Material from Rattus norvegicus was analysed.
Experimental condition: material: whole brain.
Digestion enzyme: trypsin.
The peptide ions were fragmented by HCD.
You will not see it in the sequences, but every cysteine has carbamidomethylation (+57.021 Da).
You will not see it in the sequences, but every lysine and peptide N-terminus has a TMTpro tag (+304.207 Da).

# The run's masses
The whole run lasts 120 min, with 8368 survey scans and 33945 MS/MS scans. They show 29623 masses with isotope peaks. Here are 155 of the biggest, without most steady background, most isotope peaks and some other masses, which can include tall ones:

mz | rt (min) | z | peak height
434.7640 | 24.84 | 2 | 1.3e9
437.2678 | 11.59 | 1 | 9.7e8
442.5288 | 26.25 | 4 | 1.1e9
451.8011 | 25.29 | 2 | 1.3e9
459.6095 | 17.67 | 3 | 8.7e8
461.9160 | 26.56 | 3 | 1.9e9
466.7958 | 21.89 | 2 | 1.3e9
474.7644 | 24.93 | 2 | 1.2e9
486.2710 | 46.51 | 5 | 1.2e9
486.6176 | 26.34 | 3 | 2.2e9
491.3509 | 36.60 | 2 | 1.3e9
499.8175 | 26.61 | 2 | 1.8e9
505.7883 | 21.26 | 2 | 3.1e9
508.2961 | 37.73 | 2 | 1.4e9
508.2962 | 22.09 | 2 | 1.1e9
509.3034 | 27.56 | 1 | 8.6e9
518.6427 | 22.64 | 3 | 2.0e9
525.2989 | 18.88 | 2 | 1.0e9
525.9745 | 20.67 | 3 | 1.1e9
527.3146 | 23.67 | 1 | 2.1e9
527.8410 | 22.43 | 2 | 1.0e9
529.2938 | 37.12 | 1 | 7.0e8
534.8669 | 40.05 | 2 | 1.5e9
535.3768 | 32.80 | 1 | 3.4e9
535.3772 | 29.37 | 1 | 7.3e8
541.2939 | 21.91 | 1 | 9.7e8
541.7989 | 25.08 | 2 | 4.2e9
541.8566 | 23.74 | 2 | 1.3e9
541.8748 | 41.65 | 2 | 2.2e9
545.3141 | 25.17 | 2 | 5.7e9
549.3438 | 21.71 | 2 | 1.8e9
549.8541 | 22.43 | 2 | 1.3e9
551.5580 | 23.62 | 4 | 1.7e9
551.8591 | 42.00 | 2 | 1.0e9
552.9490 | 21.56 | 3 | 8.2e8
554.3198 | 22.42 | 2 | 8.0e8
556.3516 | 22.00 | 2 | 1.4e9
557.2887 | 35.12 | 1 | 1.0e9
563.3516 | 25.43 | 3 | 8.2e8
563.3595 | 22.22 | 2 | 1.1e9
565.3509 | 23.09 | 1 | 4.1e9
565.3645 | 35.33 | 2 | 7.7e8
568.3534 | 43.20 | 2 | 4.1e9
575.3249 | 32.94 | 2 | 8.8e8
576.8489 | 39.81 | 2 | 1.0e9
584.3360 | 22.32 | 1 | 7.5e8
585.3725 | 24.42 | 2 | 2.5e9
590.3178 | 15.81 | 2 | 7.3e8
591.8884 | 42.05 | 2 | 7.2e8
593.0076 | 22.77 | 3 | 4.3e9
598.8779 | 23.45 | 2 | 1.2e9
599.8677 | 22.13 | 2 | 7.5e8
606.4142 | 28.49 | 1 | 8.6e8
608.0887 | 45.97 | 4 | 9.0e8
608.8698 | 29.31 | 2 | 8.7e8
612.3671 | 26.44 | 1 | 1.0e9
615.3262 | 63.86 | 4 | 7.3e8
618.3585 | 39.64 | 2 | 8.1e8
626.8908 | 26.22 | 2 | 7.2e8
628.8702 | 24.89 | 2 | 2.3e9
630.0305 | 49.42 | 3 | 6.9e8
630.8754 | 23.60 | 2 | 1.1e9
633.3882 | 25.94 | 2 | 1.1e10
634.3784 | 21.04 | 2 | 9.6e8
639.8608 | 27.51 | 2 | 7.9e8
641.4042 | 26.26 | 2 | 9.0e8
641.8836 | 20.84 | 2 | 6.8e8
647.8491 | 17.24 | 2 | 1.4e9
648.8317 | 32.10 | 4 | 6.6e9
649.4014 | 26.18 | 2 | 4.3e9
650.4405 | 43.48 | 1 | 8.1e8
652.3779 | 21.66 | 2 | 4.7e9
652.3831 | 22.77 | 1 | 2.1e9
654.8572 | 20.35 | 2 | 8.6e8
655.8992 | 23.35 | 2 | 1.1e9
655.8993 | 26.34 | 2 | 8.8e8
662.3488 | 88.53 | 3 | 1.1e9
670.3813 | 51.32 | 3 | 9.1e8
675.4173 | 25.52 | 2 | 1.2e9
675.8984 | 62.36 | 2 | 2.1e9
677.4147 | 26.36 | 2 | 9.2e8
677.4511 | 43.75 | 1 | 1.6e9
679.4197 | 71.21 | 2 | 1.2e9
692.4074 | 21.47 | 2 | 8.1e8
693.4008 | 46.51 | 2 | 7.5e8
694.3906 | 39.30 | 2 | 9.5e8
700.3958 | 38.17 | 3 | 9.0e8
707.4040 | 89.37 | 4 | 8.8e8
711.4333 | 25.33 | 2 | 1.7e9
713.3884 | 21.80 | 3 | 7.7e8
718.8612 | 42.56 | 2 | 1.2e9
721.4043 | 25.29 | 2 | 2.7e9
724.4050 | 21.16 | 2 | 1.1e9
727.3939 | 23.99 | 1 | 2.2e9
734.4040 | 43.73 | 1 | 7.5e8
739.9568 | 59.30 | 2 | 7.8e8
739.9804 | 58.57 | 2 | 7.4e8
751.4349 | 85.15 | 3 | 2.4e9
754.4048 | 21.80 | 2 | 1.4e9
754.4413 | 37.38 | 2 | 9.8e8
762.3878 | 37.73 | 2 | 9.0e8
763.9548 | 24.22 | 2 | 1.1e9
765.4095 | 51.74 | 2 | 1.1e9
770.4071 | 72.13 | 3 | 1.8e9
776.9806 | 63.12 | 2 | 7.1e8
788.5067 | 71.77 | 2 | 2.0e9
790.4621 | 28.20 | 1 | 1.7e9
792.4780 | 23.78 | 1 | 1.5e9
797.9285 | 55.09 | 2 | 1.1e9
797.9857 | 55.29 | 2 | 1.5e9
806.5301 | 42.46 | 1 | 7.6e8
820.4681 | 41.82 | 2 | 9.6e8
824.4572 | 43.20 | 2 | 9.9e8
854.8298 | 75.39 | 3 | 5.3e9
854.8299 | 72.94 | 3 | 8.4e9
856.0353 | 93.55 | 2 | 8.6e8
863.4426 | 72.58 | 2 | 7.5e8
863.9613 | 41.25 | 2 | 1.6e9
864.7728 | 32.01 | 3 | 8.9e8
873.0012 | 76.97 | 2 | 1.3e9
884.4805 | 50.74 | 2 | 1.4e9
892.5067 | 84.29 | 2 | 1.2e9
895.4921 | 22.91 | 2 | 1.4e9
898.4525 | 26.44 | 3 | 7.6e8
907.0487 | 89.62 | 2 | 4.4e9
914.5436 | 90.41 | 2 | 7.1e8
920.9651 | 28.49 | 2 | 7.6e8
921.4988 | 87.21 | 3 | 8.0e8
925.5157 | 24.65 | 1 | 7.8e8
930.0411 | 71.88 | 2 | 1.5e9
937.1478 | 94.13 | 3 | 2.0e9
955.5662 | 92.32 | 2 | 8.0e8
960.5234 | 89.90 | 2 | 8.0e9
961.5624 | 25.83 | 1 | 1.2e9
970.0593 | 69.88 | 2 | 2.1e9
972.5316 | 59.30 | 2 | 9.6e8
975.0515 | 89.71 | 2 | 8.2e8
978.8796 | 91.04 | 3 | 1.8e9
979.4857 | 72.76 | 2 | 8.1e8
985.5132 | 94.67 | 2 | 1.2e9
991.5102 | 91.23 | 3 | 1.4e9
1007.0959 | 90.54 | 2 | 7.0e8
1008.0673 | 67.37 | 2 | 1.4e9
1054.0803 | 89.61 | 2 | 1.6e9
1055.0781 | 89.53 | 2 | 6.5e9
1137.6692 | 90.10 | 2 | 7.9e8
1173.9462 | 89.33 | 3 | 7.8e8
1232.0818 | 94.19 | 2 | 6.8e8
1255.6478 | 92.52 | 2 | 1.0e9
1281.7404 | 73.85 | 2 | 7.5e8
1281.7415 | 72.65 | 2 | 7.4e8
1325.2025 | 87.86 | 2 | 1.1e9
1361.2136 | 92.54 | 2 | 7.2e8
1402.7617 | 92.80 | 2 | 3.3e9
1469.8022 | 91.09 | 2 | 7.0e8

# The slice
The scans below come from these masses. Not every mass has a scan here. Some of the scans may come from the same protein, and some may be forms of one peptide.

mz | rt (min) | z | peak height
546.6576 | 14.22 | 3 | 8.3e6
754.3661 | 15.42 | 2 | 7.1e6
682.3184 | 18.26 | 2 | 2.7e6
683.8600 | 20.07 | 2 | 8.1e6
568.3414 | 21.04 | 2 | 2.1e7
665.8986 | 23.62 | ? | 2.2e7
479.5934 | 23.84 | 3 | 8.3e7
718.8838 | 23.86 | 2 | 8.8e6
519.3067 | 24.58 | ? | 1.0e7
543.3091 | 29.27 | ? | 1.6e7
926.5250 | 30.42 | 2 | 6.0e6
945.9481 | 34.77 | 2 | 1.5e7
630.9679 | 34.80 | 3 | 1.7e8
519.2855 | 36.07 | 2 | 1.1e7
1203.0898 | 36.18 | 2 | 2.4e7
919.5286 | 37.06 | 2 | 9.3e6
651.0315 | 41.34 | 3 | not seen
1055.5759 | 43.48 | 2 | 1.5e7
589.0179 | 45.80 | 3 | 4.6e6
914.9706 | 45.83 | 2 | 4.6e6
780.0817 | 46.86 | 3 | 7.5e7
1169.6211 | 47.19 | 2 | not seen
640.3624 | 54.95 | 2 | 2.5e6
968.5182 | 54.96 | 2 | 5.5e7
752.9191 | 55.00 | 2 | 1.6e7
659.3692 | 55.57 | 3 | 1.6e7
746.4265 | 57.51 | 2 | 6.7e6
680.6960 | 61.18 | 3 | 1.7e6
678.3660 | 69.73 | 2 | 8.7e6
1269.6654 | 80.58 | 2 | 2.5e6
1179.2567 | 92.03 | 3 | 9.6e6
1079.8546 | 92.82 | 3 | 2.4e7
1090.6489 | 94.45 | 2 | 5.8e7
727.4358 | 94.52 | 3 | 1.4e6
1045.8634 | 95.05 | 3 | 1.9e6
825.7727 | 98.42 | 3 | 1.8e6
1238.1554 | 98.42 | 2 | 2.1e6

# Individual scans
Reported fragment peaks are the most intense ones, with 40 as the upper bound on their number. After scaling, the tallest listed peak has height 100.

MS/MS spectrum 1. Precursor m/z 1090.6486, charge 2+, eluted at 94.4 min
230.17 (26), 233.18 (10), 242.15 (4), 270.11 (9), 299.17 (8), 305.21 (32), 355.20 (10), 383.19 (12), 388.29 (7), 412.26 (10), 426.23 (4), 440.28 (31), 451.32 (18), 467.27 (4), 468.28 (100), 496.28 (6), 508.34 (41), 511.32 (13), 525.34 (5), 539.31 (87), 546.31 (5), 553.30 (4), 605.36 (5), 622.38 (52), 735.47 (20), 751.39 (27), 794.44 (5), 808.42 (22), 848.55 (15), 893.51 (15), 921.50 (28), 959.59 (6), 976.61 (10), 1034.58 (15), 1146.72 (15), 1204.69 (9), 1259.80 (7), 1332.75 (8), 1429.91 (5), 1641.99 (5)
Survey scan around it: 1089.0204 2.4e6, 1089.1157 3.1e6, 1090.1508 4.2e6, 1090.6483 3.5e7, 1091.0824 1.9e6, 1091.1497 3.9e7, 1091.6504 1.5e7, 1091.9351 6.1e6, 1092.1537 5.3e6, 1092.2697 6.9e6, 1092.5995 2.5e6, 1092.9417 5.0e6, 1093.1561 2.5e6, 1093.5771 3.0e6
Peak assignments: 451.32 y1, 508.34 y2, 622.38 y3, 735.47 y4, 848.55 y5, 976.61 y6, 1146.72 y8, 1259.80 y9, 1429.91 y11, 1641.99 y13, 468.28 b1, 539.31 b2, 751.39 b4, 808.42 b5, 921.50 b6, 1034.58 b7, 1204.69 b9, 1332.75 b10, 605.36 y3-17, 959.59 y6-17, 440.28 a1, 511.32 a2, 893.51 a6, 242.15 int. LQ, 270.11 int. PDG, 299.17 int. GLQ, 383.19 int. PDGI, 412.26 int. IGLQ, 496.28 int. PDGII, 553.30 int. PDGIIG, 305.21 intact tag
Leading candidate: YAPDGIIGLQLINGK
ID confidence: firm
Close rivals: nothing close
From: Glutamate receptor ionotropic, NMDA 1 (Grin1, P35439)

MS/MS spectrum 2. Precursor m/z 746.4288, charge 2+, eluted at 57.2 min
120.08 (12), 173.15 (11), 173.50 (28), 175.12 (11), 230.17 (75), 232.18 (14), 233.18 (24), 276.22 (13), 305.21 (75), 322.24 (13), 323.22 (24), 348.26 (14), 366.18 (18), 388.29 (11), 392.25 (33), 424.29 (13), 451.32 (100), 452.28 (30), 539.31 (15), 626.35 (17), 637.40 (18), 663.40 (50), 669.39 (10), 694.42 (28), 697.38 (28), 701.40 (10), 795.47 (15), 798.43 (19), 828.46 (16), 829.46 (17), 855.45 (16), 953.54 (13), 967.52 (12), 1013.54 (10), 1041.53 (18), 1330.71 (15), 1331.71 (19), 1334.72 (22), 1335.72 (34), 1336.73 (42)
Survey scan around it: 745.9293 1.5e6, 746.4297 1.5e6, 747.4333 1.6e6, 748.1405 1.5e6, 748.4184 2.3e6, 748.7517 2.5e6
Peak assignments: 451.32 y1, 637.40 y2, 694.42 y3, 795.47 y4, 953.54 y6, 392.25 b1, 539.31 b2, 626.35 b3, 697.38 b4, 798.43 b5, 855.45 b6, 1041.53 b7, 669.39 a4, 1013.54 a7, 120.08 imm F, 305.21 intact tag
Leading candidate: SFSATGWK
ID confidence: firm
Close rivals: nothing close
From: Kynurenine--oxoglutarate transaminase 1 (Kyat1, Q08415)

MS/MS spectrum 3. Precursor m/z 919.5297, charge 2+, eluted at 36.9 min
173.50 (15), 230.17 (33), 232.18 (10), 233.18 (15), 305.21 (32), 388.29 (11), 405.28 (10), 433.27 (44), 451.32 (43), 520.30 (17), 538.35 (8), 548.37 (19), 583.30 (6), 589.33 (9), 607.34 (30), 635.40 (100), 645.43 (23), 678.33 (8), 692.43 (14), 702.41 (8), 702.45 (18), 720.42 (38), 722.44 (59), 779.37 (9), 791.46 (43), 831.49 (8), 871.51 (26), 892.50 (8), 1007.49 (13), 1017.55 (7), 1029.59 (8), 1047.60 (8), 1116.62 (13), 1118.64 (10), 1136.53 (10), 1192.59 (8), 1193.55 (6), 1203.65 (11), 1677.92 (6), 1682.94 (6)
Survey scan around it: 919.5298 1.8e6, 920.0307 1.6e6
Peak assignments: 451.32 y1, 538.35 y2, 635.40 y3, 722.44 y4, 1047.60 y7, 1118.64 y8, 433.27 b1, 520.30 b2, 607.34 b3, 720.42 b4, 791.46 b5, 1017.55 b7, 1116.62 b8, 1203.65 b9, 1029.59 y7-18, 589.33 b3-18, 702.41 b4-18, 405.28 a1, 692.43 a4, 305.21 intact tag
Leading candidate: QSSLAEPVSPSK
ID confidence: good
Close rivals: nothing close
From: A-kinase anchor protein 10, mitochondrial (Akap10, A0A8I6ABZ8)

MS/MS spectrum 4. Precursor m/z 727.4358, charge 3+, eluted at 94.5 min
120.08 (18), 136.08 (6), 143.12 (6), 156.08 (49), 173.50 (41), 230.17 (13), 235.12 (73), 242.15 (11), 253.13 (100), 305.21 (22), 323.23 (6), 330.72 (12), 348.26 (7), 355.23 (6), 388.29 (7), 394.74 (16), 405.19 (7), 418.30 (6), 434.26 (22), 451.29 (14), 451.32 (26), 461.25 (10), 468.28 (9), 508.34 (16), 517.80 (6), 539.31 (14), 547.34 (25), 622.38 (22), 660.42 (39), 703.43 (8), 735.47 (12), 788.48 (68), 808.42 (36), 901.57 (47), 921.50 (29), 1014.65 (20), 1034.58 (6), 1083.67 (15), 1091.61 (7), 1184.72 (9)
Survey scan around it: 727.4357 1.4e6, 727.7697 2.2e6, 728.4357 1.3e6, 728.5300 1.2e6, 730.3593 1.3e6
Same neutral mass as scan 1, in a different charge state and at about the same time. Recurring here: that scan's b2, b5, b6, b7, y1, y2, y3 and y4.
Peak assignments: 451.32 y1, 508.34 y2, 622.38 y3, 735.47 y4, 468.28 b1, 539.31 b2, 808.42 b5, 921.50 b6, 1034.58 b7, 1091.61 b8, 355.23 int. LQL, 136.08 imm Y, 305.21 intact tag
Leading candidate: YAPDGIIGLQLINGK
ID confidence: firm
Close rivals: nothing close
From: Glutamate receptor ionotropic, NMDA 1 (Grin1, P35439)

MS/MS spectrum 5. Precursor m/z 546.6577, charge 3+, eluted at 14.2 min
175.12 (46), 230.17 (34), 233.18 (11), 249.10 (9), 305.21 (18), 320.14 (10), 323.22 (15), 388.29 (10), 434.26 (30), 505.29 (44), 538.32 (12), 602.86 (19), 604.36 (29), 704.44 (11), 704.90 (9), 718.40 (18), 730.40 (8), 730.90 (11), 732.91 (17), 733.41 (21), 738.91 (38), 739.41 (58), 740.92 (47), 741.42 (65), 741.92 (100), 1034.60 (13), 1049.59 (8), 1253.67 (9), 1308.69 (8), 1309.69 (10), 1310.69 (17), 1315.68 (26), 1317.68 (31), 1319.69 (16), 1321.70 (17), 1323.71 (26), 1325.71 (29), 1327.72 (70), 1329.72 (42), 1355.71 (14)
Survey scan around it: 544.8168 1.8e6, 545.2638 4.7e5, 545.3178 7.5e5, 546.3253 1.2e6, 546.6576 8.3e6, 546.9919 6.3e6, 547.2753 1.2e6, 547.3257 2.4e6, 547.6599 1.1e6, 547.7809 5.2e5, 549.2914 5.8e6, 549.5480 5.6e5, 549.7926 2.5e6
Peak assignments: 175.12 y1, 1034.60 y6, 602.86 y8^2, 434.26 b1, 505.29 b2, 604.36 b3, 718.40 b4, 704.44 y3-17, 305.21 intact tag
Leading candidate: EAVNQANKR
ID confidence: firm
Close rivals: nothing close
From: Glutamate receptor ionotropic, NMDA 1 (Grin1, P35439)

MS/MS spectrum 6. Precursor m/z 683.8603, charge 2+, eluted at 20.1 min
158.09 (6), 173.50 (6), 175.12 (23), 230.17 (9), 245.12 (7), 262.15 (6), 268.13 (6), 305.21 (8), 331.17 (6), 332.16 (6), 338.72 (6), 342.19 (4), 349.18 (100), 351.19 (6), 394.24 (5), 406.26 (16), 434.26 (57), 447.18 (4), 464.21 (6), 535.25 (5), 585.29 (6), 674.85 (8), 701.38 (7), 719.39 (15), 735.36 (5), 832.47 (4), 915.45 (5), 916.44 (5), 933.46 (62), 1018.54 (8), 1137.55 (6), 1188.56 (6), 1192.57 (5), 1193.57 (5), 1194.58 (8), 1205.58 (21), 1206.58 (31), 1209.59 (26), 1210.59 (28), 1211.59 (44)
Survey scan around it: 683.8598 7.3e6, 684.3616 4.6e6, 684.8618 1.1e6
Peak assignments: 175.12 y1, 262.15 y2, 349.18 y3, 464.21 y4, 535.25 y5, 268.13 y5^2, 735.36 y7, 933.46 y9, 434.26 b1, 719.39 b4, 832.47 b5, 1018.54 b7, 158.09 y1-17, 245.12 y2-17, 331.17 y3-18, 332.16 y3-17, 447.18 y4-17, 915.45 y9-18, 916.44 y9-17, 701.38 b4-18, 406.26 a1, 674.85 prec-18^2, 585.29 int. PTSIAD, 305.21 intact tag
Leading candidate: EPTSIADSSR
ID confidence: firm
Close rivals: nothing close
From: Palmitoyltransferase ZDHHC5 (Zdhhc5, Q2THW7)

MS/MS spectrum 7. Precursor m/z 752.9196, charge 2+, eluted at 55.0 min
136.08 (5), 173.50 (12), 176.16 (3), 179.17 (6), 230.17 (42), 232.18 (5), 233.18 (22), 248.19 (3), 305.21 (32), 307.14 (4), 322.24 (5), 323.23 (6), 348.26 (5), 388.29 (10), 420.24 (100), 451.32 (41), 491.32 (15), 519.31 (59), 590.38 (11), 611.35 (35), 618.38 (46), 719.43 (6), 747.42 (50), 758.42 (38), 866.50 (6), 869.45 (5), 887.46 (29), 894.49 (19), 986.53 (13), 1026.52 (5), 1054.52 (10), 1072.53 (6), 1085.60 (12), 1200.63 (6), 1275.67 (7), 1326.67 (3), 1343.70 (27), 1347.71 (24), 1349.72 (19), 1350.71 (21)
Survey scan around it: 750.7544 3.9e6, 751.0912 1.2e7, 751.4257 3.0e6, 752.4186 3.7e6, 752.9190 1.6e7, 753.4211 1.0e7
Peak assignments: 451.32 y1, 611.35 y2, 758.42 y3, 887.46 y4, 986.53 y5, 1085.60 y6, 420.24 b1, 519.31 b2, 618.38 b3, 747.42 b4, 894.49 b5, 1054.52 b6, 869.45 y4-18, 491.32 a2, 590.38 a3, 719.43 a4, 866.50 a5, 1026.52 a6, 305.21 intact tag
Leading candidate: DVVEFCK
ID confidence: firm
Close rivals: nothing close
From: Protein phosphatase 1, regulatory subunit 13B (Ppp1r13b, A0ABK0LM46)

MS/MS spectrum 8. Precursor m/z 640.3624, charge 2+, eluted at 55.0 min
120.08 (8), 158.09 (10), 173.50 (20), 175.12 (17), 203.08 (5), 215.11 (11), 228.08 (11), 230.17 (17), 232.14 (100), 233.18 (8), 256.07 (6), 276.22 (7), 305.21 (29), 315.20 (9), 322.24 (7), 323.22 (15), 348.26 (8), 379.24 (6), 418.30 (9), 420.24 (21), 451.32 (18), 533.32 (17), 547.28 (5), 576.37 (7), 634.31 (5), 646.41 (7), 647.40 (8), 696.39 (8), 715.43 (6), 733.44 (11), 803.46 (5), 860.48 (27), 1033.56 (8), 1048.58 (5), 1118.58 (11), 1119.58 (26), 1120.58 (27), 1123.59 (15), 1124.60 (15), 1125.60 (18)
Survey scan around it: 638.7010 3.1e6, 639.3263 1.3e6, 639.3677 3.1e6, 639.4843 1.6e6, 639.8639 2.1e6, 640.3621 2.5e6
Peak assignments: 175.12 y1, 232.14 y2, 547.28 y5, 634.31 y6, 860.48 y8, 420.24 b1, 533.32 b2, 646.41 b3, 733.44 b4, 1048.58 b7, 158.09 y1-17, 215.11 y2-17, 715.43 b4-18, 305.21 intact tag
Leading candidate: DLLSISDGR
ID confidence: firm
Close rivals: nothing close
From: Myeloid leukemia factor 1 (Mlf1, D3ZCQ9)

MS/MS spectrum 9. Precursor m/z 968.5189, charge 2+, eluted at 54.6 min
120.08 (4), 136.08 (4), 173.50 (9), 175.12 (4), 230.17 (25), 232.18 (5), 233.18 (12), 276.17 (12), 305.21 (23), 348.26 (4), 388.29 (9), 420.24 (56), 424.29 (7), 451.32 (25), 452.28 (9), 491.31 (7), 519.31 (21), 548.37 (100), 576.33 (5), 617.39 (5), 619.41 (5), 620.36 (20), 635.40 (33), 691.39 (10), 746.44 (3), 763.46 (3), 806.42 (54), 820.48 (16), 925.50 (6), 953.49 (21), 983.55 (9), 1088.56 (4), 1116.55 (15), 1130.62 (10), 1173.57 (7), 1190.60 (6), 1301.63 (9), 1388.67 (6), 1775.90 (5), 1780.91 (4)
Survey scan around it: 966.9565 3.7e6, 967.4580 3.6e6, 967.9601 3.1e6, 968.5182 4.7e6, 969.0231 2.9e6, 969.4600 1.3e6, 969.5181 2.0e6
Peak assignments: 451.32 y1, 548.37 y2, 635.40 y3, 763.46 y4, 820.48 y5, 983.55 y6, 1130.62 y7, 420.24 b1, 519.31 b2, 620.36 b3, 691.39 b4, 806.42 b5, 953.49 b6, 1116.55 b7, 1173.57 b8, 1301.63 b9, 1388.67 b10, 617.39 y3-18, 746.44 y4-17, 491.31 a2, 925.50 a6, 1088.56 a7, 120.08 imm F, 136.08 imm Y, 305.21 intact tag
Leading candidate: DVTADFYGQSPK
ID confidence: firm
Close rivals: nothing close
From: Dipeptidyl peptidase 2 (Dpp7, Q9EPB1)

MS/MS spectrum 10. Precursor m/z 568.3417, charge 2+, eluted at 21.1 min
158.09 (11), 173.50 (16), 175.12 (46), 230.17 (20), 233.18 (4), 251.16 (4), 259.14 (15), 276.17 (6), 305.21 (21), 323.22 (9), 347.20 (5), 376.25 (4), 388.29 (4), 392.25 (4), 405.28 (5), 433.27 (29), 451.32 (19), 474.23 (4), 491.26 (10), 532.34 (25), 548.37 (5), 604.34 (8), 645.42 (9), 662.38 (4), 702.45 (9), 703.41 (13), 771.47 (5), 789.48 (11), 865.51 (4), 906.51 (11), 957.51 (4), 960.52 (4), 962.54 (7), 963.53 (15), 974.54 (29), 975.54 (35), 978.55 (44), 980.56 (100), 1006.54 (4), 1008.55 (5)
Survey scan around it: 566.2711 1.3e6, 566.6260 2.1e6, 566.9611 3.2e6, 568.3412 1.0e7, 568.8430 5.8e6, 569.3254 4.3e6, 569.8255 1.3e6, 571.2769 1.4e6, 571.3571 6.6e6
Peak assignments: 175.12 y1, 276.17 y2, 347.20 y3, 491.26 y5, 604.34 y6, 703.41 y7, 433.27 b1, 532.34 b2, 645.42 b3, 702.45 b4, 789.48 b5, 158.09 y1-17, 259.14 y2-17, 474.23 y5-17, 771.47 b5-18, 405.28 a1, 305.21 intact tag
Leading candidate: QVLGSATR
ID confidence: firm
Close rivals: nothing close
From: UDP-N-acetylglucosamine pyrophosphorylase 1 (Uap1, D3ZF39)

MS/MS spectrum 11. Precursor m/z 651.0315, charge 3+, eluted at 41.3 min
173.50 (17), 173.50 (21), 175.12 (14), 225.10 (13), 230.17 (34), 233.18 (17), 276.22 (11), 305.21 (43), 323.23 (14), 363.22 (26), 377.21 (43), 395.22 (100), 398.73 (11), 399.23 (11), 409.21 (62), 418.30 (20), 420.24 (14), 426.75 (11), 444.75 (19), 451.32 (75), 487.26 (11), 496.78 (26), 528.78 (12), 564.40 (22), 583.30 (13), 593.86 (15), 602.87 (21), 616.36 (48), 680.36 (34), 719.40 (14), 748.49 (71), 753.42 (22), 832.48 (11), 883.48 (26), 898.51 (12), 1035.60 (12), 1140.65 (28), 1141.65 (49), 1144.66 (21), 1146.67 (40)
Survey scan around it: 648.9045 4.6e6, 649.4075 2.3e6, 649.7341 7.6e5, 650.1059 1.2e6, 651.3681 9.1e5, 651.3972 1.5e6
Peak assignments: 451.32 y1, 564.40 y2, 748.49 y4, 1035.60 y7, 418.30 b1, 680.36 b3, 409.21 b4^2, 487.26 b6^2, 616.36 b3-64, 753.42 b4-64, 528.78 b7-18^2, 305.21 intact tag
Leading candidate: LM(+15.99)DHVGTEPSIK
ID confidence: firm
Close rivals: nothing close
From: Dolichyl-diphosphooligosaccharide--protein glycosyltransferase subunit 2 (Rpn2, P25235)

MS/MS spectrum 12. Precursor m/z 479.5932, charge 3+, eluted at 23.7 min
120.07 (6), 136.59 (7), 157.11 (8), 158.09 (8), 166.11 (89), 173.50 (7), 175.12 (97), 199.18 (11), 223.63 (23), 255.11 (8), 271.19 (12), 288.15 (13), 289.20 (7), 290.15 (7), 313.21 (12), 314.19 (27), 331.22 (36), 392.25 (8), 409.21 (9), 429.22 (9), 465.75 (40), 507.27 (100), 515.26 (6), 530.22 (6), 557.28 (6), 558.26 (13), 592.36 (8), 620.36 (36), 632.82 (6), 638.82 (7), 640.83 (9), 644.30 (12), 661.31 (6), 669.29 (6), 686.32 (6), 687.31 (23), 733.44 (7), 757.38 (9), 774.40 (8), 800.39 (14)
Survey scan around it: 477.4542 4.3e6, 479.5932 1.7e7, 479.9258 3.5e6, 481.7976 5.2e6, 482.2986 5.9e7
Peak assignments: 175.12 y1, 331.22 y2, 166.11 y2^2, 223.63 y3^2, 288.15 y4^2, 409.21 y6^2, 465.75 y7^2, 392.25 b1, 507.27 b2, 620.36 b3, 733.44 b4, 157.11 y1-18, 158.09 y1-17, 313.21 y2-18, 314.19 y2-17, 429.22 y3-17, 557.28 y4-18, 558.26 y4-17, 686.32 y5-18, 687.31 y5-17, 800.39 y6-17, 592.36 a3, 530.22 int. EEDR
Leading candidate: SDLLEEDRR
ID confidence: firm
Close rivals: nothing close
From: RAB24, member RAS oncogene family (Rab24, A0A096MKB0)

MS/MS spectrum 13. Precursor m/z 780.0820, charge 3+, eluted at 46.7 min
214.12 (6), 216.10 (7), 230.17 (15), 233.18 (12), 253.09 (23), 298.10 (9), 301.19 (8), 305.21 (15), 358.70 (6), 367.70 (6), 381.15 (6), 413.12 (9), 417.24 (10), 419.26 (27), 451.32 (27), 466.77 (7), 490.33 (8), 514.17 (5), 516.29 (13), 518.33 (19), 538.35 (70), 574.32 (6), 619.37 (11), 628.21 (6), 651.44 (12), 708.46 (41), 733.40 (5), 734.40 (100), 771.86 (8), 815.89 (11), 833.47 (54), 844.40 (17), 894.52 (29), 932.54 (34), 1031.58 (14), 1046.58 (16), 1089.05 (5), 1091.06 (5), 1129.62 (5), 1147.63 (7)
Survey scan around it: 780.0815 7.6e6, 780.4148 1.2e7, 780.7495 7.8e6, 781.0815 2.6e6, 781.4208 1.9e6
Peak assignments: 451.32 y1, 538.35 y2, 651.44 y3, 708.46 y4, 894.52 y6, 1031.58 y7, 516.29 y7^2, 419.26 b1, 518.33 b2, 619.37 b3, 734.40 b4, 833.47 b5, 932.54 b6, 1046.58 b7, 1147.63 b8, 815.89 b12^2, 844.40 b13^2, 1129.62 b8-18, 771.86 b11-17^2, 490.33 a2, 214.12 int. VN, 216.10 int. NT, 253.09 int. HD, 298.10 int. CH, 381.15 int. HDAG, 413.12 int. CHD, 514.17 int. TCHD, 305.21 intact tag
Leading candidate: NVTDVVNTCHDAGISK
ID confidence: firm
Close rivals: nothing close
From: RNA-splicing ligase RtcB homolog (Rtcb, Q6AYT3)

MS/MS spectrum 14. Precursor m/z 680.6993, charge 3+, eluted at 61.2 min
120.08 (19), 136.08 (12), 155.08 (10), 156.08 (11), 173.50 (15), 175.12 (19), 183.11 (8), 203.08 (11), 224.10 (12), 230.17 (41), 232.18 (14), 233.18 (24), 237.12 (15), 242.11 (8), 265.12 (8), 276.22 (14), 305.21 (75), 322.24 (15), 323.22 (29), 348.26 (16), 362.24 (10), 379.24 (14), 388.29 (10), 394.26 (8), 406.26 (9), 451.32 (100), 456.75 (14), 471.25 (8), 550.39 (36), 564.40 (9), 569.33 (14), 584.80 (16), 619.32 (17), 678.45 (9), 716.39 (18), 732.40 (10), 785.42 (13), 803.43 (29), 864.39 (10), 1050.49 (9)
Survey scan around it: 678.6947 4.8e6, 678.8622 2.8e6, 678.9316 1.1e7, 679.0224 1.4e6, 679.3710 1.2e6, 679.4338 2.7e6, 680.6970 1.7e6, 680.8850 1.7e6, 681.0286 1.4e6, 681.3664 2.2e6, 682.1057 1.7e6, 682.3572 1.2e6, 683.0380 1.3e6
Peak assignments: 175.12 y1, 362.24 b1, 619.32 b3, 732.40 b4, 803.43 b13-18^2, 305.21 intact tag
Leading candidate: GPCLLAGVESPTHEIR
ID confidence: good
Close rivals: nothing close
From: von Willebrand factor A domain containing 5B1 (Vwa5b1, D3ZP60)

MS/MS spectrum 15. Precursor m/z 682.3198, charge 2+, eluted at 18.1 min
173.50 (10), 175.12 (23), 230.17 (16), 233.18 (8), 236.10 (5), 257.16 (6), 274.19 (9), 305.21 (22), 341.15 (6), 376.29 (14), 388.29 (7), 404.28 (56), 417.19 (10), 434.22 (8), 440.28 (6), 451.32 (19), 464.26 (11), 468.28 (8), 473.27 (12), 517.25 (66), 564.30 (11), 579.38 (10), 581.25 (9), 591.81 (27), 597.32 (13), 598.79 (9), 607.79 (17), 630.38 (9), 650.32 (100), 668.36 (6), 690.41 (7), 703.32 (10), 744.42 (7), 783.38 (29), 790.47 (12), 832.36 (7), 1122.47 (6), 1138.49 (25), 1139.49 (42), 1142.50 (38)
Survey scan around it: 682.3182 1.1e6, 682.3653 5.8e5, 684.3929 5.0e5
Peak assignments: 175.12 y1, 274.19 y2, 434.22 y3, 581.25 y4, 468.28 b1, 597.32 b2, 668.36 b3, 783.38 b4, 257.16 y2-17, 417.19 y3-17, 517.25 y4-64, 703.32 y6-64, 832.36 y7-64, 440.28 a1, 650.32 prec-64^2, 305.21 intact tag
Leading candidate: YEADM(+15.99)CVR
ID confidence: firm
Close rivals: nothing close
From: 1-acylglycerol-3-phosphate O-acyltransferase 3 (Predicted), isoform CRA_b (Agpat3, A6JK33)

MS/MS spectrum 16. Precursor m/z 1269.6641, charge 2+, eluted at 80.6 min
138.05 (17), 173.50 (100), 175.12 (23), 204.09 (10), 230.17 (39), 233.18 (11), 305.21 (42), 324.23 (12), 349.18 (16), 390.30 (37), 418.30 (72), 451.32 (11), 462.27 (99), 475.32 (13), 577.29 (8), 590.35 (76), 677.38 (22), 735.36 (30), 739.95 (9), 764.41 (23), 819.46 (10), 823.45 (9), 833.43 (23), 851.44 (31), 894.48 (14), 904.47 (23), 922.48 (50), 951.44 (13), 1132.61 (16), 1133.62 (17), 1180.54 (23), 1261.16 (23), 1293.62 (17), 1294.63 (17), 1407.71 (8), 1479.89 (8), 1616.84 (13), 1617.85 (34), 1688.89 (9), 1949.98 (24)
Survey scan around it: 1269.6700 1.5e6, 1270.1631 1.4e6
Peak assignments: 175.12 y1, 349.18 y3, 462.27 y4, 577.29 y5, 735.36 y7, 951.44 y9, 1180.54 y11, 1293.62 y12, 1616.84 y15, 418.30 b1, 475.32 b2, 590.35 b3, 677.38 b4, 764.41 b5, 851.44 b6, 922.48 b7, 1132.61 b9, 833.43 b6-18, 904.47 b7-18, 390.30 a1, 823.45 a6, 894.48 a7, 1261.16 prec-17^2, 324.23 int. PLL, 305.21 intact tag, 1133.62 b9+i, 1294.63 y12+i
Leading candidate: LGDSSSAPLLLTQSEGTDLSSR
ID confidence: firm
Close rivals: nothing close
From: A-kinase anchor protein 10, mitochondrial (Akap10, A0A8I6ABZ8)

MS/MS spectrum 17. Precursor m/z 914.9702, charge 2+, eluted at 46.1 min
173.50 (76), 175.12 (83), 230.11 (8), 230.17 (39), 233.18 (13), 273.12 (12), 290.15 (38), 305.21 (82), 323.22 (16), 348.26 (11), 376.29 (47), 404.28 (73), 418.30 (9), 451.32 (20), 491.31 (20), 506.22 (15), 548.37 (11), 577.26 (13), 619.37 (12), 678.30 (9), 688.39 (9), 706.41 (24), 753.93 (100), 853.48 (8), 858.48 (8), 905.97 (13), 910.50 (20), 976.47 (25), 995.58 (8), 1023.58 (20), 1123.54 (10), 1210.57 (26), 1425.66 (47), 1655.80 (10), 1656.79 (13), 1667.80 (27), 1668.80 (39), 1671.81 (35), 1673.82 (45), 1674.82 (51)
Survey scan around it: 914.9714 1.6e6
Peak assignments: 175.12 y1, 290.15 y2, 506.22 y4, 577.26 y5, 678.30 y6, 976.47 y9, 1123.54 y10, 1210.57 y11, 1425.66 y13, 404.28 b1, 491.31 b2, 619.37 b3, 706.41 b4, 853.48 b5, 910.50 b6, 1023.58 b7, 273.12 y2-17, 688.39 b4-18, 376.29 a1, 995.58 a7, 905.97 prec-18^2, 230.11 int. QT, 305.21 intact tag
Leading candidate: VSQSFGLQTASEDR
ID confidence: firm
Close rivals: nothing close
From: Vacuolar protein sorting 13 homolog D (Vps13d, A0A8I6GHP9)

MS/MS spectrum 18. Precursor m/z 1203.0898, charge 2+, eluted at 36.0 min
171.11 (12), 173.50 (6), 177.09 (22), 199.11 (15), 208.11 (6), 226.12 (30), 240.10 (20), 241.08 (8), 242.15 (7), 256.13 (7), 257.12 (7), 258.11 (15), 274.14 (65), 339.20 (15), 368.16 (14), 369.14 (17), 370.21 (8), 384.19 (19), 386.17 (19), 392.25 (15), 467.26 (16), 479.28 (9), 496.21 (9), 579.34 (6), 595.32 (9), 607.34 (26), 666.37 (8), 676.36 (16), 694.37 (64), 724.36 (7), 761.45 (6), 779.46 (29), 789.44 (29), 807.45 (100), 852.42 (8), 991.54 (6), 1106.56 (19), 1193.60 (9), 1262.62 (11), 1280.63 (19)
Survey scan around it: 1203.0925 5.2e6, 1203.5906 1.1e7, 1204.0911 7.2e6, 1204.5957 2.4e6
Peak assignments: 177.09 y2, 274.14 y3, 392.25 b1, 479.28 b2, 607.34 b3, 694.37 b4, 807.45 b5, 991.54 b7, 1106.56 b8, 1193.60 b9, 1280.63 b10, 256.13 y3-18, 384.19 y4-18, 676.36 b4-18, 789.44 b5-18, 1262.62 b10-18, 579.34 a3, 666.37 a4, 779.46 a5, 171.11 int. PT-28, 199.11 int. PT, 226.12 int. PQ, 240.10 int. QE-18, 242.15 int. QL, 257.12 int. QQ, 258.11 int. QE, 339.20 int. PQL, 368.16 int. QQE-18, 370.21 int. QLQ, 386.17 int. QQE, 467.26 int. PQLQ, 595.32 int. PQLQQ, 724.36 int. PQLQQE
Leading candidate: SSQSLPSDSSPQLQQEQPTG
ID confidence: firm
Close rivals: nothing close
From: Synaptojanin-1 (Synj1, Q62910)

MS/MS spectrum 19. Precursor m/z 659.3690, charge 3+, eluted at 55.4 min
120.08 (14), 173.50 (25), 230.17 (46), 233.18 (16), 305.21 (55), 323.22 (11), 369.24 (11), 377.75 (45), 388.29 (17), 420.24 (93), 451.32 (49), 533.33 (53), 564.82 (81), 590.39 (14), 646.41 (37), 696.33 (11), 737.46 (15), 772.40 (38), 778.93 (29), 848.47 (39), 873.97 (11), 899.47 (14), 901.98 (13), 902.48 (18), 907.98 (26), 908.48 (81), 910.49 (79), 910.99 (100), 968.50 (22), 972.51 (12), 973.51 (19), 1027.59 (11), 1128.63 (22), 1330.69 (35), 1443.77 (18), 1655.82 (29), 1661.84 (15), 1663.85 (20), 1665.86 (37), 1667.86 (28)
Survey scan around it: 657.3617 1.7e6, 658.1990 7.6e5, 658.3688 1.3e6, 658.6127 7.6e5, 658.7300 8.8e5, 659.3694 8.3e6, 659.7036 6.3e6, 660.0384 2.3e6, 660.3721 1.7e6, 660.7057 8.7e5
Peak assignments: 451.32 y1, 377.75 y3^2, 1027.59 y6, 1128.63 y7, 564.82 y7^2, 1330.69 y9, 1443.77 y10, 778.93 y11^2, 420.24 b1, 533.33 b2, 646.41 b3, 848.47 b5, 590.39 y2-17, 737.46 y3-17, 369.24 y3-17^2, 120.08 imm F, 305.21 intact tag
Leading candidate: DIISDTSGEFRK
ID confidence: firm
Close rivals: nothing close
From: Annexin A2 (Anxa2, Q07936)

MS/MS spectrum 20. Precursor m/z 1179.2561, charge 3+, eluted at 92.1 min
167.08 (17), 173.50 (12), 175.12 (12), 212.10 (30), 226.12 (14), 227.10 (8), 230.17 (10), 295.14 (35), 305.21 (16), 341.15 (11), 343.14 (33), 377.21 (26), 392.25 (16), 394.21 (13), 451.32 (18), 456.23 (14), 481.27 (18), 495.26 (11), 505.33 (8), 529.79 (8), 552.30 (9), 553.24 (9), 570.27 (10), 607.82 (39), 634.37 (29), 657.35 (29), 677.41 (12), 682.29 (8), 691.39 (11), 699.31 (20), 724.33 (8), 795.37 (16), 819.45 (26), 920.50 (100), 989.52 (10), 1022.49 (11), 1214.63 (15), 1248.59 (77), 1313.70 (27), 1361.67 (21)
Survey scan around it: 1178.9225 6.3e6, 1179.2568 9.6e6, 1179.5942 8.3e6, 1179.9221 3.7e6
Peak assignments: 175.12 y1, 377.21 y3, 724.33 y6, 795.37 y7, 1022.49 y9, 1248.59 y11, 1361.67 y12, 392.25 b1, 505.33 b2, 634.37 b3, 691.39 b4, 819.45 b5, 989.52 b7-64, 1214.63 b9-64, 1313.70 b10-64, 341.15 int. PEN, 343.14 int. PNM, 456.23 int. PNML, 570.27 int. PNMLN, 699.31 int. PNMLNE, 305.21 intact tag
Leading candidate: SLEGQM(+15.99)SPQVPNMLNEVIPENLAMTDTTR
ID confidence: fair
Close rivals: SLEGQMSPQVPNM(+15.99)LNEVIPENLAMTDTTR - speculative
Localization is not certain.
From: Reticulon-3 (Rtn3, Q6RJR6)

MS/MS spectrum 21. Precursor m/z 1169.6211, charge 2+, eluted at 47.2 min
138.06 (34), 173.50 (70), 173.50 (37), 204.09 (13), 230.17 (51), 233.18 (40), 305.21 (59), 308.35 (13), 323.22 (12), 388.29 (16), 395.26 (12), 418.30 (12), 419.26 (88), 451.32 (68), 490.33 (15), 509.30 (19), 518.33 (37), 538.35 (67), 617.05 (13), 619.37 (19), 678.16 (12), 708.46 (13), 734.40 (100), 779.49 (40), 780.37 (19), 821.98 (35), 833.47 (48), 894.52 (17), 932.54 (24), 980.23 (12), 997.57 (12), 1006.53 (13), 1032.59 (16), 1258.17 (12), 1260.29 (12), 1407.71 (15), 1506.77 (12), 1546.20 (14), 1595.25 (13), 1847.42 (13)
The same neutral mass as scan 13, at another charge and at about the same time. Recurring here: that scan's b3, b4, b5, b6, y1, y2, y4 and y6.
Peak assignments: 451.32 y1, 538.35 y2, 708.46 y4, 779.49 y5, 894.52 y6, 419.26 b1, 518.33 b2, 619.37 b3, 734.40 b4, 833.47 b5, 932.54 b6, 780.37 b11^2, 490.33 a2, 305.21 intact tag
Leading candidate: NVTDVVNTCHDAGISK
ID confidence: firm
Close rivals: nothing close
From: RNA-splicing ligase RtcB homolog (Rtcb, Q6AYT3)

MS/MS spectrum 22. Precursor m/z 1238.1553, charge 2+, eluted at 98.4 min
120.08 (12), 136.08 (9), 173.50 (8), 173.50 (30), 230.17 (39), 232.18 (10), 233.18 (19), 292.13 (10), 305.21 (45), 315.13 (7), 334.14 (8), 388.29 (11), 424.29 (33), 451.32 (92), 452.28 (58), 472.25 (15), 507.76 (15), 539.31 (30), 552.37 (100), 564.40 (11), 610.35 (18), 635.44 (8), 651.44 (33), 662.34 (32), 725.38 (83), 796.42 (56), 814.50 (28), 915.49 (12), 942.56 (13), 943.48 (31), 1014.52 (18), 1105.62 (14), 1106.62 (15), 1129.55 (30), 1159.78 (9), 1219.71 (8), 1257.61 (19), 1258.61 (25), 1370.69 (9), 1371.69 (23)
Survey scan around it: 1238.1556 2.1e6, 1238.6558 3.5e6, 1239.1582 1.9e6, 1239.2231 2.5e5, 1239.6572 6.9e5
Peak assignments: 451.32 y1, 552.37 y2, 651.44 y3, 814.50 y4, 942.56 y5, 1105.62 y6, 452.28 b1, 539.31 b2, 610.35 b3, 725.38 b4, 796.42 b5, 943.48 b6, 1014.52 b7, 1129.55 b8, 1257.61 b9, 1370.69 b10, 424.29 a1, 915.49 a6, 292.13 int. YQ, 315.13 int. ADQ, 334.14 int. DAF, 120.08 imm F, 136.08 imm Y, 305.21 intact tag, 1106.62 y6+i, 1258.61 b9+i
Leading candidate: FSADAFADQLYQYVTK
ID confidence: firm
Close rivals: nothing close
From: Alpha-1,3/1,6-mannosyltransferase ALG2 (Alg2, A6KJG8)

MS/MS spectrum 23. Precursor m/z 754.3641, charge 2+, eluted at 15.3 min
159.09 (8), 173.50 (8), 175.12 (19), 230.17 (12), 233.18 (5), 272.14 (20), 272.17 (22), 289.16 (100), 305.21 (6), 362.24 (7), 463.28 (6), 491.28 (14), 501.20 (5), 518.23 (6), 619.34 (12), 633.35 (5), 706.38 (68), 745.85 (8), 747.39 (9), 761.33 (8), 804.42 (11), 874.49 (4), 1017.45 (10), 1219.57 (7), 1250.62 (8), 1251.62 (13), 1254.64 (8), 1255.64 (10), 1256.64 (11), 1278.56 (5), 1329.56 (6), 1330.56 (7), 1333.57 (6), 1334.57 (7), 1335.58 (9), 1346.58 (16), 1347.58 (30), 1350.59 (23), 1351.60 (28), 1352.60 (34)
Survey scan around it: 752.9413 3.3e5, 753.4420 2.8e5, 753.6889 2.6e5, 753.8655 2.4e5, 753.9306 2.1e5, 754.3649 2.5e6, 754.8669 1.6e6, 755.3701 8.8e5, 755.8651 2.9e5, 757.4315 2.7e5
Peak assignments: 175.12 y1, 289.16 y2, 518.23 y4, 761.33 y6, 1017.45 y8, 362.24 b1, 491.28 b2, 619.34 b3, 747.39 b4, 804.42 b5, 1219.57 b8, 272.14 y2-17, 501.20 y4-17, 463.28 a2, 745.85 prec-17^2, 159.09 imm W, 305.21 intact tag
Leading candidate: GEQQGWNDNR
ID confidence: firm
Close rivals: nothing close
From: Intracellular hyaluronan-binding protein 4 (Habp4, A1L1K8)

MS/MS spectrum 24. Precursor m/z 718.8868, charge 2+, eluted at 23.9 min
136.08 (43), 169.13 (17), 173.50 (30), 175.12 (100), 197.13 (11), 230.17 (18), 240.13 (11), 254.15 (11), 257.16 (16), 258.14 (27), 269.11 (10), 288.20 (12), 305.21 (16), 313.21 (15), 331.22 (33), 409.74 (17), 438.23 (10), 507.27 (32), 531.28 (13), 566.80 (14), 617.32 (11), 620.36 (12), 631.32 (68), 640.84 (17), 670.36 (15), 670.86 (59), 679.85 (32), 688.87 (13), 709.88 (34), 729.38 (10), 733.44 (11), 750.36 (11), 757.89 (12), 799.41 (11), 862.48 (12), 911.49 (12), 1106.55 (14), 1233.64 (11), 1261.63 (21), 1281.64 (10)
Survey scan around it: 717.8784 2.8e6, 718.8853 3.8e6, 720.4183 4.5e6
The same neutral mass as scan 12, at another charge and at about the same time. Recurring here: that scan's b2, b3, b4, y1 and y2.
Peak assignments: 175.12 y1, 331.22 y2, 507.27 b2, 620.36 b3, 733.44 b4, 862.48 b5, 1106.55 b7, 313.21 y2-18, 799.41 y6-18, 709.88 prec-18^2, 305.21 intact tag
Leading candidate: SDLLEEDRR
ID confidence: firm
Close rivals: nothing close
From: RAB24, member RAS oncogene family (Rab24, A0A096MKB0)

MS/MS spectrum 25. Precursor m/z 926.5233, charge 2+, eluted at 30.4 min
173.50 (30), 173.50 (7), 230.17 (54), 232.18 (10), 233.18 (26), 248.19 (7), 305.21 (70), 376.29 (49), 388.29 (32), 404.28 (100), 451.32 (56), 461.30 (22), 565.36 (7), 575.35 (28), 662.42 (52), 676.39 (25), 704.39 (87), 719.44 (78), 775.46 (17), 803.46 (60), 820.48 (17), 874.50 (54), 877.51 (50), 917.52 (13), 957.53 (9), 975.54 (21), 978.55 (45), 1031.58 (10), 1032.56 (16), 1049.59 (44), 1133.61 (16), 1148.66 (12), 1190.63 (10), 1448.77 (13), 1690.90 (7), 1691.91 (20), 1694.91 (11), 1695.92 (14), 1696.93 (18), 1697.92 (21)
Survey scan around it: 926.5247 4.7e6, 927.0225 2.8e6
Peak assignments: 451.32 y1, 565.36 y2, 662.42 y3, 719.44 y4, 820.48 y5, 877.51 y6, 978.55 y7, 1049.59 y8, 1148.66 y9, 1448.77 y12, 404.28 b1, 461.30 b2, 575.35 b3, 704.39 b4, 803.46 b5, 874.50 b6, 975.54 b7, 1032.56 b8, 1133.61 b9, 1190.63 b10, 1031.58 y8-18, 957.53 b7-18, 376.29 a1, 676.39 a4, 775.46 a5, 917.52 prec-18^2, 305.21 intact tag
Leading candidate: VGNEVATGTGPNK
ID confidence: firm
Close rivals: nothing close
From: Double-stranded RNA-binding protein Staufen homolog 2 (Stau2, Q68SB1)

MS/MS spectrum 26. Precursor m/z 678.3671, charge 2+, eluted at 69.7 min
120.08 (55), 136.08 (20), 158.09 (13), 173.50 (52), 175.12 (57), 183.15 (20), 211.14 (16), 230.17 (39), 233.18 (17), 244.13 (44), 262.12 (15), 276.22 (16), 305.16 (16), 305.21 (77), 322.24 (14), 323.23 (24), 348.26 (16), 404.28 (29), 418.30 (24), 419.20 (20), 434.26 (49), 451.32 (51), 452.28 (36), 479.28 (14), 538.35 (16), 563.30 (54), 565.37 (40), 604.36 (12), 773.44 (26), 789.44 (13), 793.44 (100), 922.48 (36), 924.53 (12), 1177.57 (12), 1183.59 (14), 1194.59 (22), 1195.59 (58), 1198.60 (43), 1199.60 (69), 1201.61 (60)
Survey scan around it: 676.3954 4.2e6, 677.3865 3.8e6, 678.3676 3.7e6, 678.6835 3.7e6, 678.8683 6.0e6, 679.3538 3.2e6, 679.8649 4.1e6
Peak assignments: 175.12 y1, 793.44 y6, 922.48 y7, 434.26 b1, 563.30 b2, 773.44 b4, 158.09 y1-17, 305.16 y2-17, 419.20 y3-17, 120.08 imm F, 305.21 intact tag
Leading candidate: EEPLFNFR
ID confidence: good
Close rivals: nothing close
From: Gem-associated protein 5 (Gemin5, D3ZGD0)

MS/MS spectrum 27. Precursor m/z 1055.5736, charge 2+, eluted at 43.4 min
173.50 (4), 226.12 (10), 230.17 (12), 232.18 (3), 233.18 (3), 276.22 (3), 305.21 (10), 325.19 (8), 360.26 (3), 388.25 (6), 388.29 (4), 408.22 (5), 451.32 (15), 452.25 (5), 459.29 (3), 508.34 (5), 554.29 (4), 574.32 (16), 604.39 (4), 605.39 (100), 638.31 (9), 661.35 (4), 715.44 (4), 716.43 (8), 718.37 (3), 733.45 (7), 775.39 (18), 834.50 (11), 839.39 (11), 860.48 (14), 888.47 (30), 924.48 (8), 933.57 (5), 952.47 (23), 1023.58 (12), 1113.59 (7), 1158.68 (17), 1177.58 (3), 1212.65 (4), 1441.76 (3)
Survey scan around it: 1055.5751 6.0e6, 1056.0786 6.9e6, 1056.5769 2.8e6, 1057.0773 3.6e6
Peak assignments: 451.32 y1, 508.34 y2, 605.39 y3, 733.45 y4, 834.50 y5, 933.57 y6, 1158.68 y8, 452.25 b1, 638.31 b3, 839.39 b6, 952.47 b7, 1177.58 b9, 715.44 y4-18, 716.43 y4-17, 459.29 b2-64, 574.32 b3-64, 661.35 b4-64, 718.37 b5-64, 775.39 b6-64, 888.47 b7-64, 1113.59 b9-64, 1212.65 b10-64, 1441.76 b12-64, 924.48 a7, 1023.58 prec-64^2, 226.12 int. PQ, 325.19 int. PQV, 554.29 int. PQVTQ, 305.21 intact tag
Leading candidate: M(+15.99)ADSGGLPQVTQPGK
ID confidence: firm
Close rivals: nothing close
From: Protein NDRG4 (Ndrg4, Q9Z2L9)

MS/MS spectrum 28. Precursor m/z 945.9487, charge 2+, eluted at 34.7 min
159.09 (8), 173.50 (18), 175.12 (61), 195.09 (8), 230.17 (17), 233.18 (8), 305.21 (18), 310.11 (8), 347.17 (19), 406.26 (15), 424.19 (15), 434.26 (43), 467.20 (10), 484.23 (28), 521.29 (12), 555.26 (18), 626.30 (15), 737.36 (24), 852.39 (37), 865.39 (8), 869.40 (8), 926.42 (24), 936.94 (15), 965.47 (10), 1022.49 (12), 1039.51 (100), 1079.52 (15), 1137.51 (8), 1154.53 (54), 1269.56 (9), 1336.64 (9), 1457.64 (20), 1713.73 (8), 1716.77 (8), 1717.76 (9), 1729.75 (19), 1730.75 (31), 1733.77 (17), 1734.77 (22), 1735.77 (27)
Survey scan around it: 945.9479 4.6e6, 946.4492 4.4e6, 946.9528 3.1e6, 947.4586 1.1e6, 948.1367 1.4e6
Peak assignments: 175.12 y1, 347.17 y3, 484.23 y4, 555.26 y5, 626.30 y6, 869.40 y8, 926.42 y9, 1039.51 y10, 1154.53 y11, 1269.56 y12, 1457.64 y14, 434.26 b1, 521.29 b2, 737.36 b4, 852.39 b5, 965.47 b6, 1022.49 b7, 1079.52 b8, 1336.64 b10, 1716.77 b14, 467.20 y4-17, 1137.51 y11-17, 406.26 a1, 936.94 prec-18^2, 195.09 int. HG, 310.11 int. HGD, 159.09 imm W, 305.21 intact tag
Leading candidate: ESTDDLGGWAAHGDR
ID confidence: firm
Close rivals: nothing close
From: Reticulon-3 (Rtn3, Q6RJR6)

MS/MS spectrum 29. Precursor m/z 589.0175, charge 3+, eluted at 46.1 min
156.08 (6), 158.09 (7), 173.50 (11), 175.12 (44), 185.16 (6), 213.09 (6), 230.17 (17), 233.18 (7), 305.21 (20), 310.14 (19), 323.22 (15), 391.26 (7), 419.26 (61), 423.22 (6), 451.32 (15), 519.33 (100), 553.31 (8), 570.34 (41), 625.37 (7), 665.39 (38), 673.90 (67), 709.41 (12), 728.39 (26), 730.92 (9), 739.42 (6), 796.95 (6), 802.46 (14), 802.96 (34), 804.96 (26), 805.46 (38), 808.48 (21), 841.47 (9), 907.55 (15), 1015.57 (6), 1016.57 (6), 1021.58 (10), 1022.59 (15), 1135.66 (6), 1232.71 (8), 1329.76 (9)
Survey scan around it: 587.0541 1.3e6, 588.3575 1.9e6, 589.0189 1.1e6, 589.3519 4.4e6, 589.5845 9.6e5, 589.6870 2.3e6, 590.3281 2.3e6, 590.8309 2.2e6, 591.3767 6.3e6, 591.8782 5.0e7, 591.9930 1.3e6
Peak assignments: 175.12 y1, 570.34 y5, 519.33 y9^2, 625.37 y11^2, 673.90 y12^2, 419.26 b1, 728.39 b4, 841.47 b5, 739.42 b11^2, 158.09 y1-17, 553.31 y5-17, 709.41 y6-17, 808.48 y7-17, 907.55 y8-17, 1135.66 y10-17, 1232.71 y11-17, 1329.76 y12-17, 665.39 y12-17^2, 1022.59 b7-17, 391.26 a1, 213.09 int. PD, 310.14 int. PPD, 423.22 int. PPDI, 305.21 intact tag
Leading candidate: NPPDIVVRPGQIR
ID confidence: firm
Close rivals: nothing close
From: Myelin protein zero-like protein 1 (Mpzl1, Q6AYT8)

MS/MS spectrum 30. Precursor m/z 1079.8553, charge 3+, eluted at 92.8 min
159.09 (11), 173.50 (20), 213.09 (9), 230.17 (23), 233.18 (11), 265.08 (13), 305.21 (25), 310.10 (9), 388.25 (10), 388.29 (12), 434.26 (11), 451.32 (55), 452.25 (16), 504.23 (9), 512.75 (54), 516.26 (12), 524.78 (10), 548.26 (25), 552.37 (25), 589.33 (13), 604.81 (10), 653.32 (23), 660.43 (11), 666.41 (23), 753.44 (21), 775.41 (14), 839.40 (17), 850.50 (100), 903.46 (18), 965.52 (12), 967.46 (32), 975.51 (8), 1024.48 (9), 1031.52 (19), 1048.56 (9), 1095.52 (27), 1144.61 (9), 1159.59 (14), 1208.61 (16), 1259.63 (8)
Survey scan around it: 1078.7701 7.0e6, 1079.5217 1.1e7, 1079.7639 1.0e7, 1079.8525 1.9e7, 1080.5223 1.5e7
Peak assignments: 451.32 y1, 552.37 y2, 666.41 y3, 753.44 y4, 850.50 y5, 965.52 y6, 452.25 b1, 653.32 b3, 839.40 b4, 967.46 b5, 1024.48 b6, 1095.52 b7, 1208.61 b8, 1048.56 y7-64, 548.26 y7-17^2, 589.33 b3-64, 775.41 b4-64, 903.46 b5-64, 1031.52 b7-64, 1144.61 b8-64, 1259.63 b9-64, 213.09 int. DP, 159.09 imm W, 305.21 intact tag
Leading candidate: M(+15.99)SNWQGAIDSCLEALEM(+15.99)DPSNTK
ID confidence: good
Close rivals: nothing close
From: Peptidyl-prolyl cis-trans isomerase D (Ppid, Q6DGG0)

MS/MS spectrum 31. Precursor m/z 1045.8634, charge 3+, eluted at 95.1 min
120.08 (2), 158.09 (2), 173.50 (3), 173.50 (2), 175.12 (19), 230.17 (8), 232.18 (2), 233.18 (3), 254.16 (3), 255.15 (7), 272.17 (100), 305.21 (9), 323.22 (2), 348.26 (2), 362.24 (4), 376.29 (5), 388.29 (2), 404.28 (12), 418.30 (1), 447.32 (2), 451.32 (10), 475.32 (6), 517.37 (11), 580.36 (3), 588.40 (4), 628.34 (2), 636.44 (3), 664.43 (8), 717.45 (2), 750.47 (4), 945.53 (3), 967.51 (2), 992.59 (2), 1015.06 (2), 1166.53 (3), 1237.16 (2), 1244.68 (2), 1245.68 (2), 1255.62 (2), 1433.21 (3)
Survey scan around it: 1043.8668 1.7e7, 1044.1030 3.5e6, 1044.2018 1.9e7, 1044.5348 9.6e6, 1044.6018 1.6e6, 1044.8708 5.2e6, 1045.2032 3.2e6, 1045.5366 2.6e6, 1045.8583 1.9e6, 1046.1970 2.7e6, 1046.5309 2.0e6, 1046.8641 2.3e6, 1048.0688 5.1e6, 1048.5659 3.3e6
Peak assignments: 175.12 y1, 272.17 y2, 628.34 y5, 362.24 b1, 475.32 b2, 588.40 b3, 717.45 b4, 945.53 b6, 1244.68 b9, 158.09 y1-17, 254.16 y2-18, 255.15 y2-17, 447.32 a2, 120.08 imm F, 305.21 intact tag, 1245.68 b9+i
Leading candidate: GLLENNLGEPIEDFMRPYDLQDPR
ID confidence: good
Close rivals: nothing close
From: Vacuolar protein sorting 13 homolog D (Vps13d, A0A8I6GHP9)

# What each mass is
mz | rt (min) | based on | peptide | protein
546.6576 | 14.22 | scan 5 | EAVNQANKR | Grin1
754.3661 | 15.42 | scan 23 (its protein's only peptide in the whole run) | GEQQGWNDNR | Habp4 (rests on one peptide)
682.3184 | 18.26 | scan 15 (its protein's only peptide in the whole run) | YEADM(+15.99)CVR | Agpat3 (rests on one peptide)
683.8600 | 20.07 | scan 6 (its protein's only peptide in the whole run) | EPTSIADSSR | Zdhhc5 (rests on one peptide)
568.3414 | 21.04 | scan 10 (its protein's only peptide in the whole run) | QVLGSATR | Uap1 (rests on one peptide)
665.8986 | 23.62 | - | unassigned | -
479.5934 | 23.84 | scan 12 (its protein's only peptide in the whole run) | SDLLEEDRR | Rab24 (rests on one peptide)
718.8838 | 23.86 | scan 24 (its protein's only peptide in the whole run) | SDLLEEDRR | Rab24 (rests on one peptide)
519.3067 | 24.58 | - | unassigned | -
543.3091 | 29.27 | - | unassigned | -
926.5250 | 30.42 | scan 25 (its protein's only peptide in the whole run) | VGNEVATGTGPNK | Stau2 (rests on one peptide)
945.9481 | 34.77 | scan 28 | ESTDDLGGWAAHGDR | Rtn3
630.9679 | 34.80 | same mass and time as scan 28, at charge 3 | ESTDDLGGWAAHGDR | Rtn3
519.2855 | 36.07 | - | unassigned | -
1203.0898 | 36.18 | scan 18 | SSQSLPSDSSPQLQQEQPTG | Synj1
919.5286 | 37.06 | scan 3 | QSSLAEPVSPSK | Akap10
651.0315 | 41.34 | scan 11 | LM(+15.99)DHVGTEPSIK | Rpn2
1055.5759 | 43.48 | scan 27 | M(+15.99)ADSGGLPQVTQPGK | Ndrg4
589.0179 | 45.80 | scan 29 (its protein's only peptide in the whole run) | NPPDIVVRPGQIR | Mpzl1 (rests on one peptide)
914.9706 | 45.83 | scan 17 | VSQSFGLQTASEDR | Vps13d
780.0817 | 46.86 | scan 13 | NVTDVVNTCHDAGISK | Rtcb
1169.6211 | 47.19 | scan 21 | NVTDVVNTCHDAGISK | Rtcb
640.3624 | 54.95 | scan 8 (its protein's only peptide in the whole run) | DLLSISDGR | Mlf1 (rests on one peptide)
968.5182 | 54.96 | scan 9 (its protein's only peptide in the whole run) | DVTADFYGQSPK | Dpp7 (rests on one peptide)
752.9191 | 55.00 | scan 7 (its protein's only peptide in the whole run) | DVVEFCK | Ppp1r13b (rests on one peptide)
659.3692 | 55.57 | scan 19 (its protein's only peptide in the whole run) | DIISDTSGEFRK | Anxa2 (rests on one peptide)
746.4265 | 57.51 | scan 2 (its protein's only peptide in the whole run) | SFSATGWK | Kyat1 (rests on one peptide)
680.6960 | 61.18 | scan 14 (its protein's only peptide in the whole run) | GPCLLAGVESPTHEIR | Vwa5b1 (rests on one peptide)
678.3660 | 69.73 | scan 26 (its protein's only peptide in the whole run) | EEPLFNFR | Gemin5 (rests on one peptide)
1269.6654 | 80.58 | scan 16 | LGDSSSAPLLLTQSEGTDLSSR | Akap10
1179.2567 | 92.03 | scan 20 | SLEGQM(+15.99)SPQVPNMLNEVIPENLAMTDTTR (site uncertain) | Rtn3
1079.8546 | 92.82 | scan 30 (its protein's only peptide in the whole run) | M(+15.99)SNWQGAIDSCLEALEM(+15.99)DPSNTK | Ppid (rests on one peptide)
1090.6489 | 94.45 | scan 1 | YAPDGIIGLQLINGK | Grin1
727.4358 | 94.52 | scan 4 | YAPDGIIGLQLINGK | Grin1
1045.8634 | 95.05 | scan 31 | GLLENNLGEPIEDFMRPYDLQDPR | Vps13d
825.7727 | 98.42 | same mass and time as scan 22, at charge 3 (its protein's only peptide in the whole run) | FSADAFADQLYQYVTK | Alg2 (rests on one peptide)
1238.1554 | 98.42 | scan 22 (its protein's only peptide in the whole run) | FSADAFADQLYQYVTK | Alg2 (rests on one peptide)

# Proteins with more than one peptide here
- Scans 1, 4 and 5: 2 peptides of Glutamate receptor ionotropic, NMDA 1 (Grin1, P35439). These scans cover residues 44-52 and 261-275 of its 938 residues.
- Scans 3 and 16: 2 peptides of A-kinase anchor protein 10, mitochondrial (Akap10, A0A8I6ABZ8). These scans cover residues 181-192 and 209-230 of its 676 residues.
- Scans 17 and 31: 2 peptides of Vacuolar protein sorting 13 homolog D (Vps13d, A0A8I6GHP9). These scans cover residues 583-596 and 2251-2274 of its 4390 residues.
- Scans 20 and 28: 2 peptides of Reticulon-3 (Rtn3, Q6RJR6). These scans cover residues 233-247 and 508-536 of its 940 residues.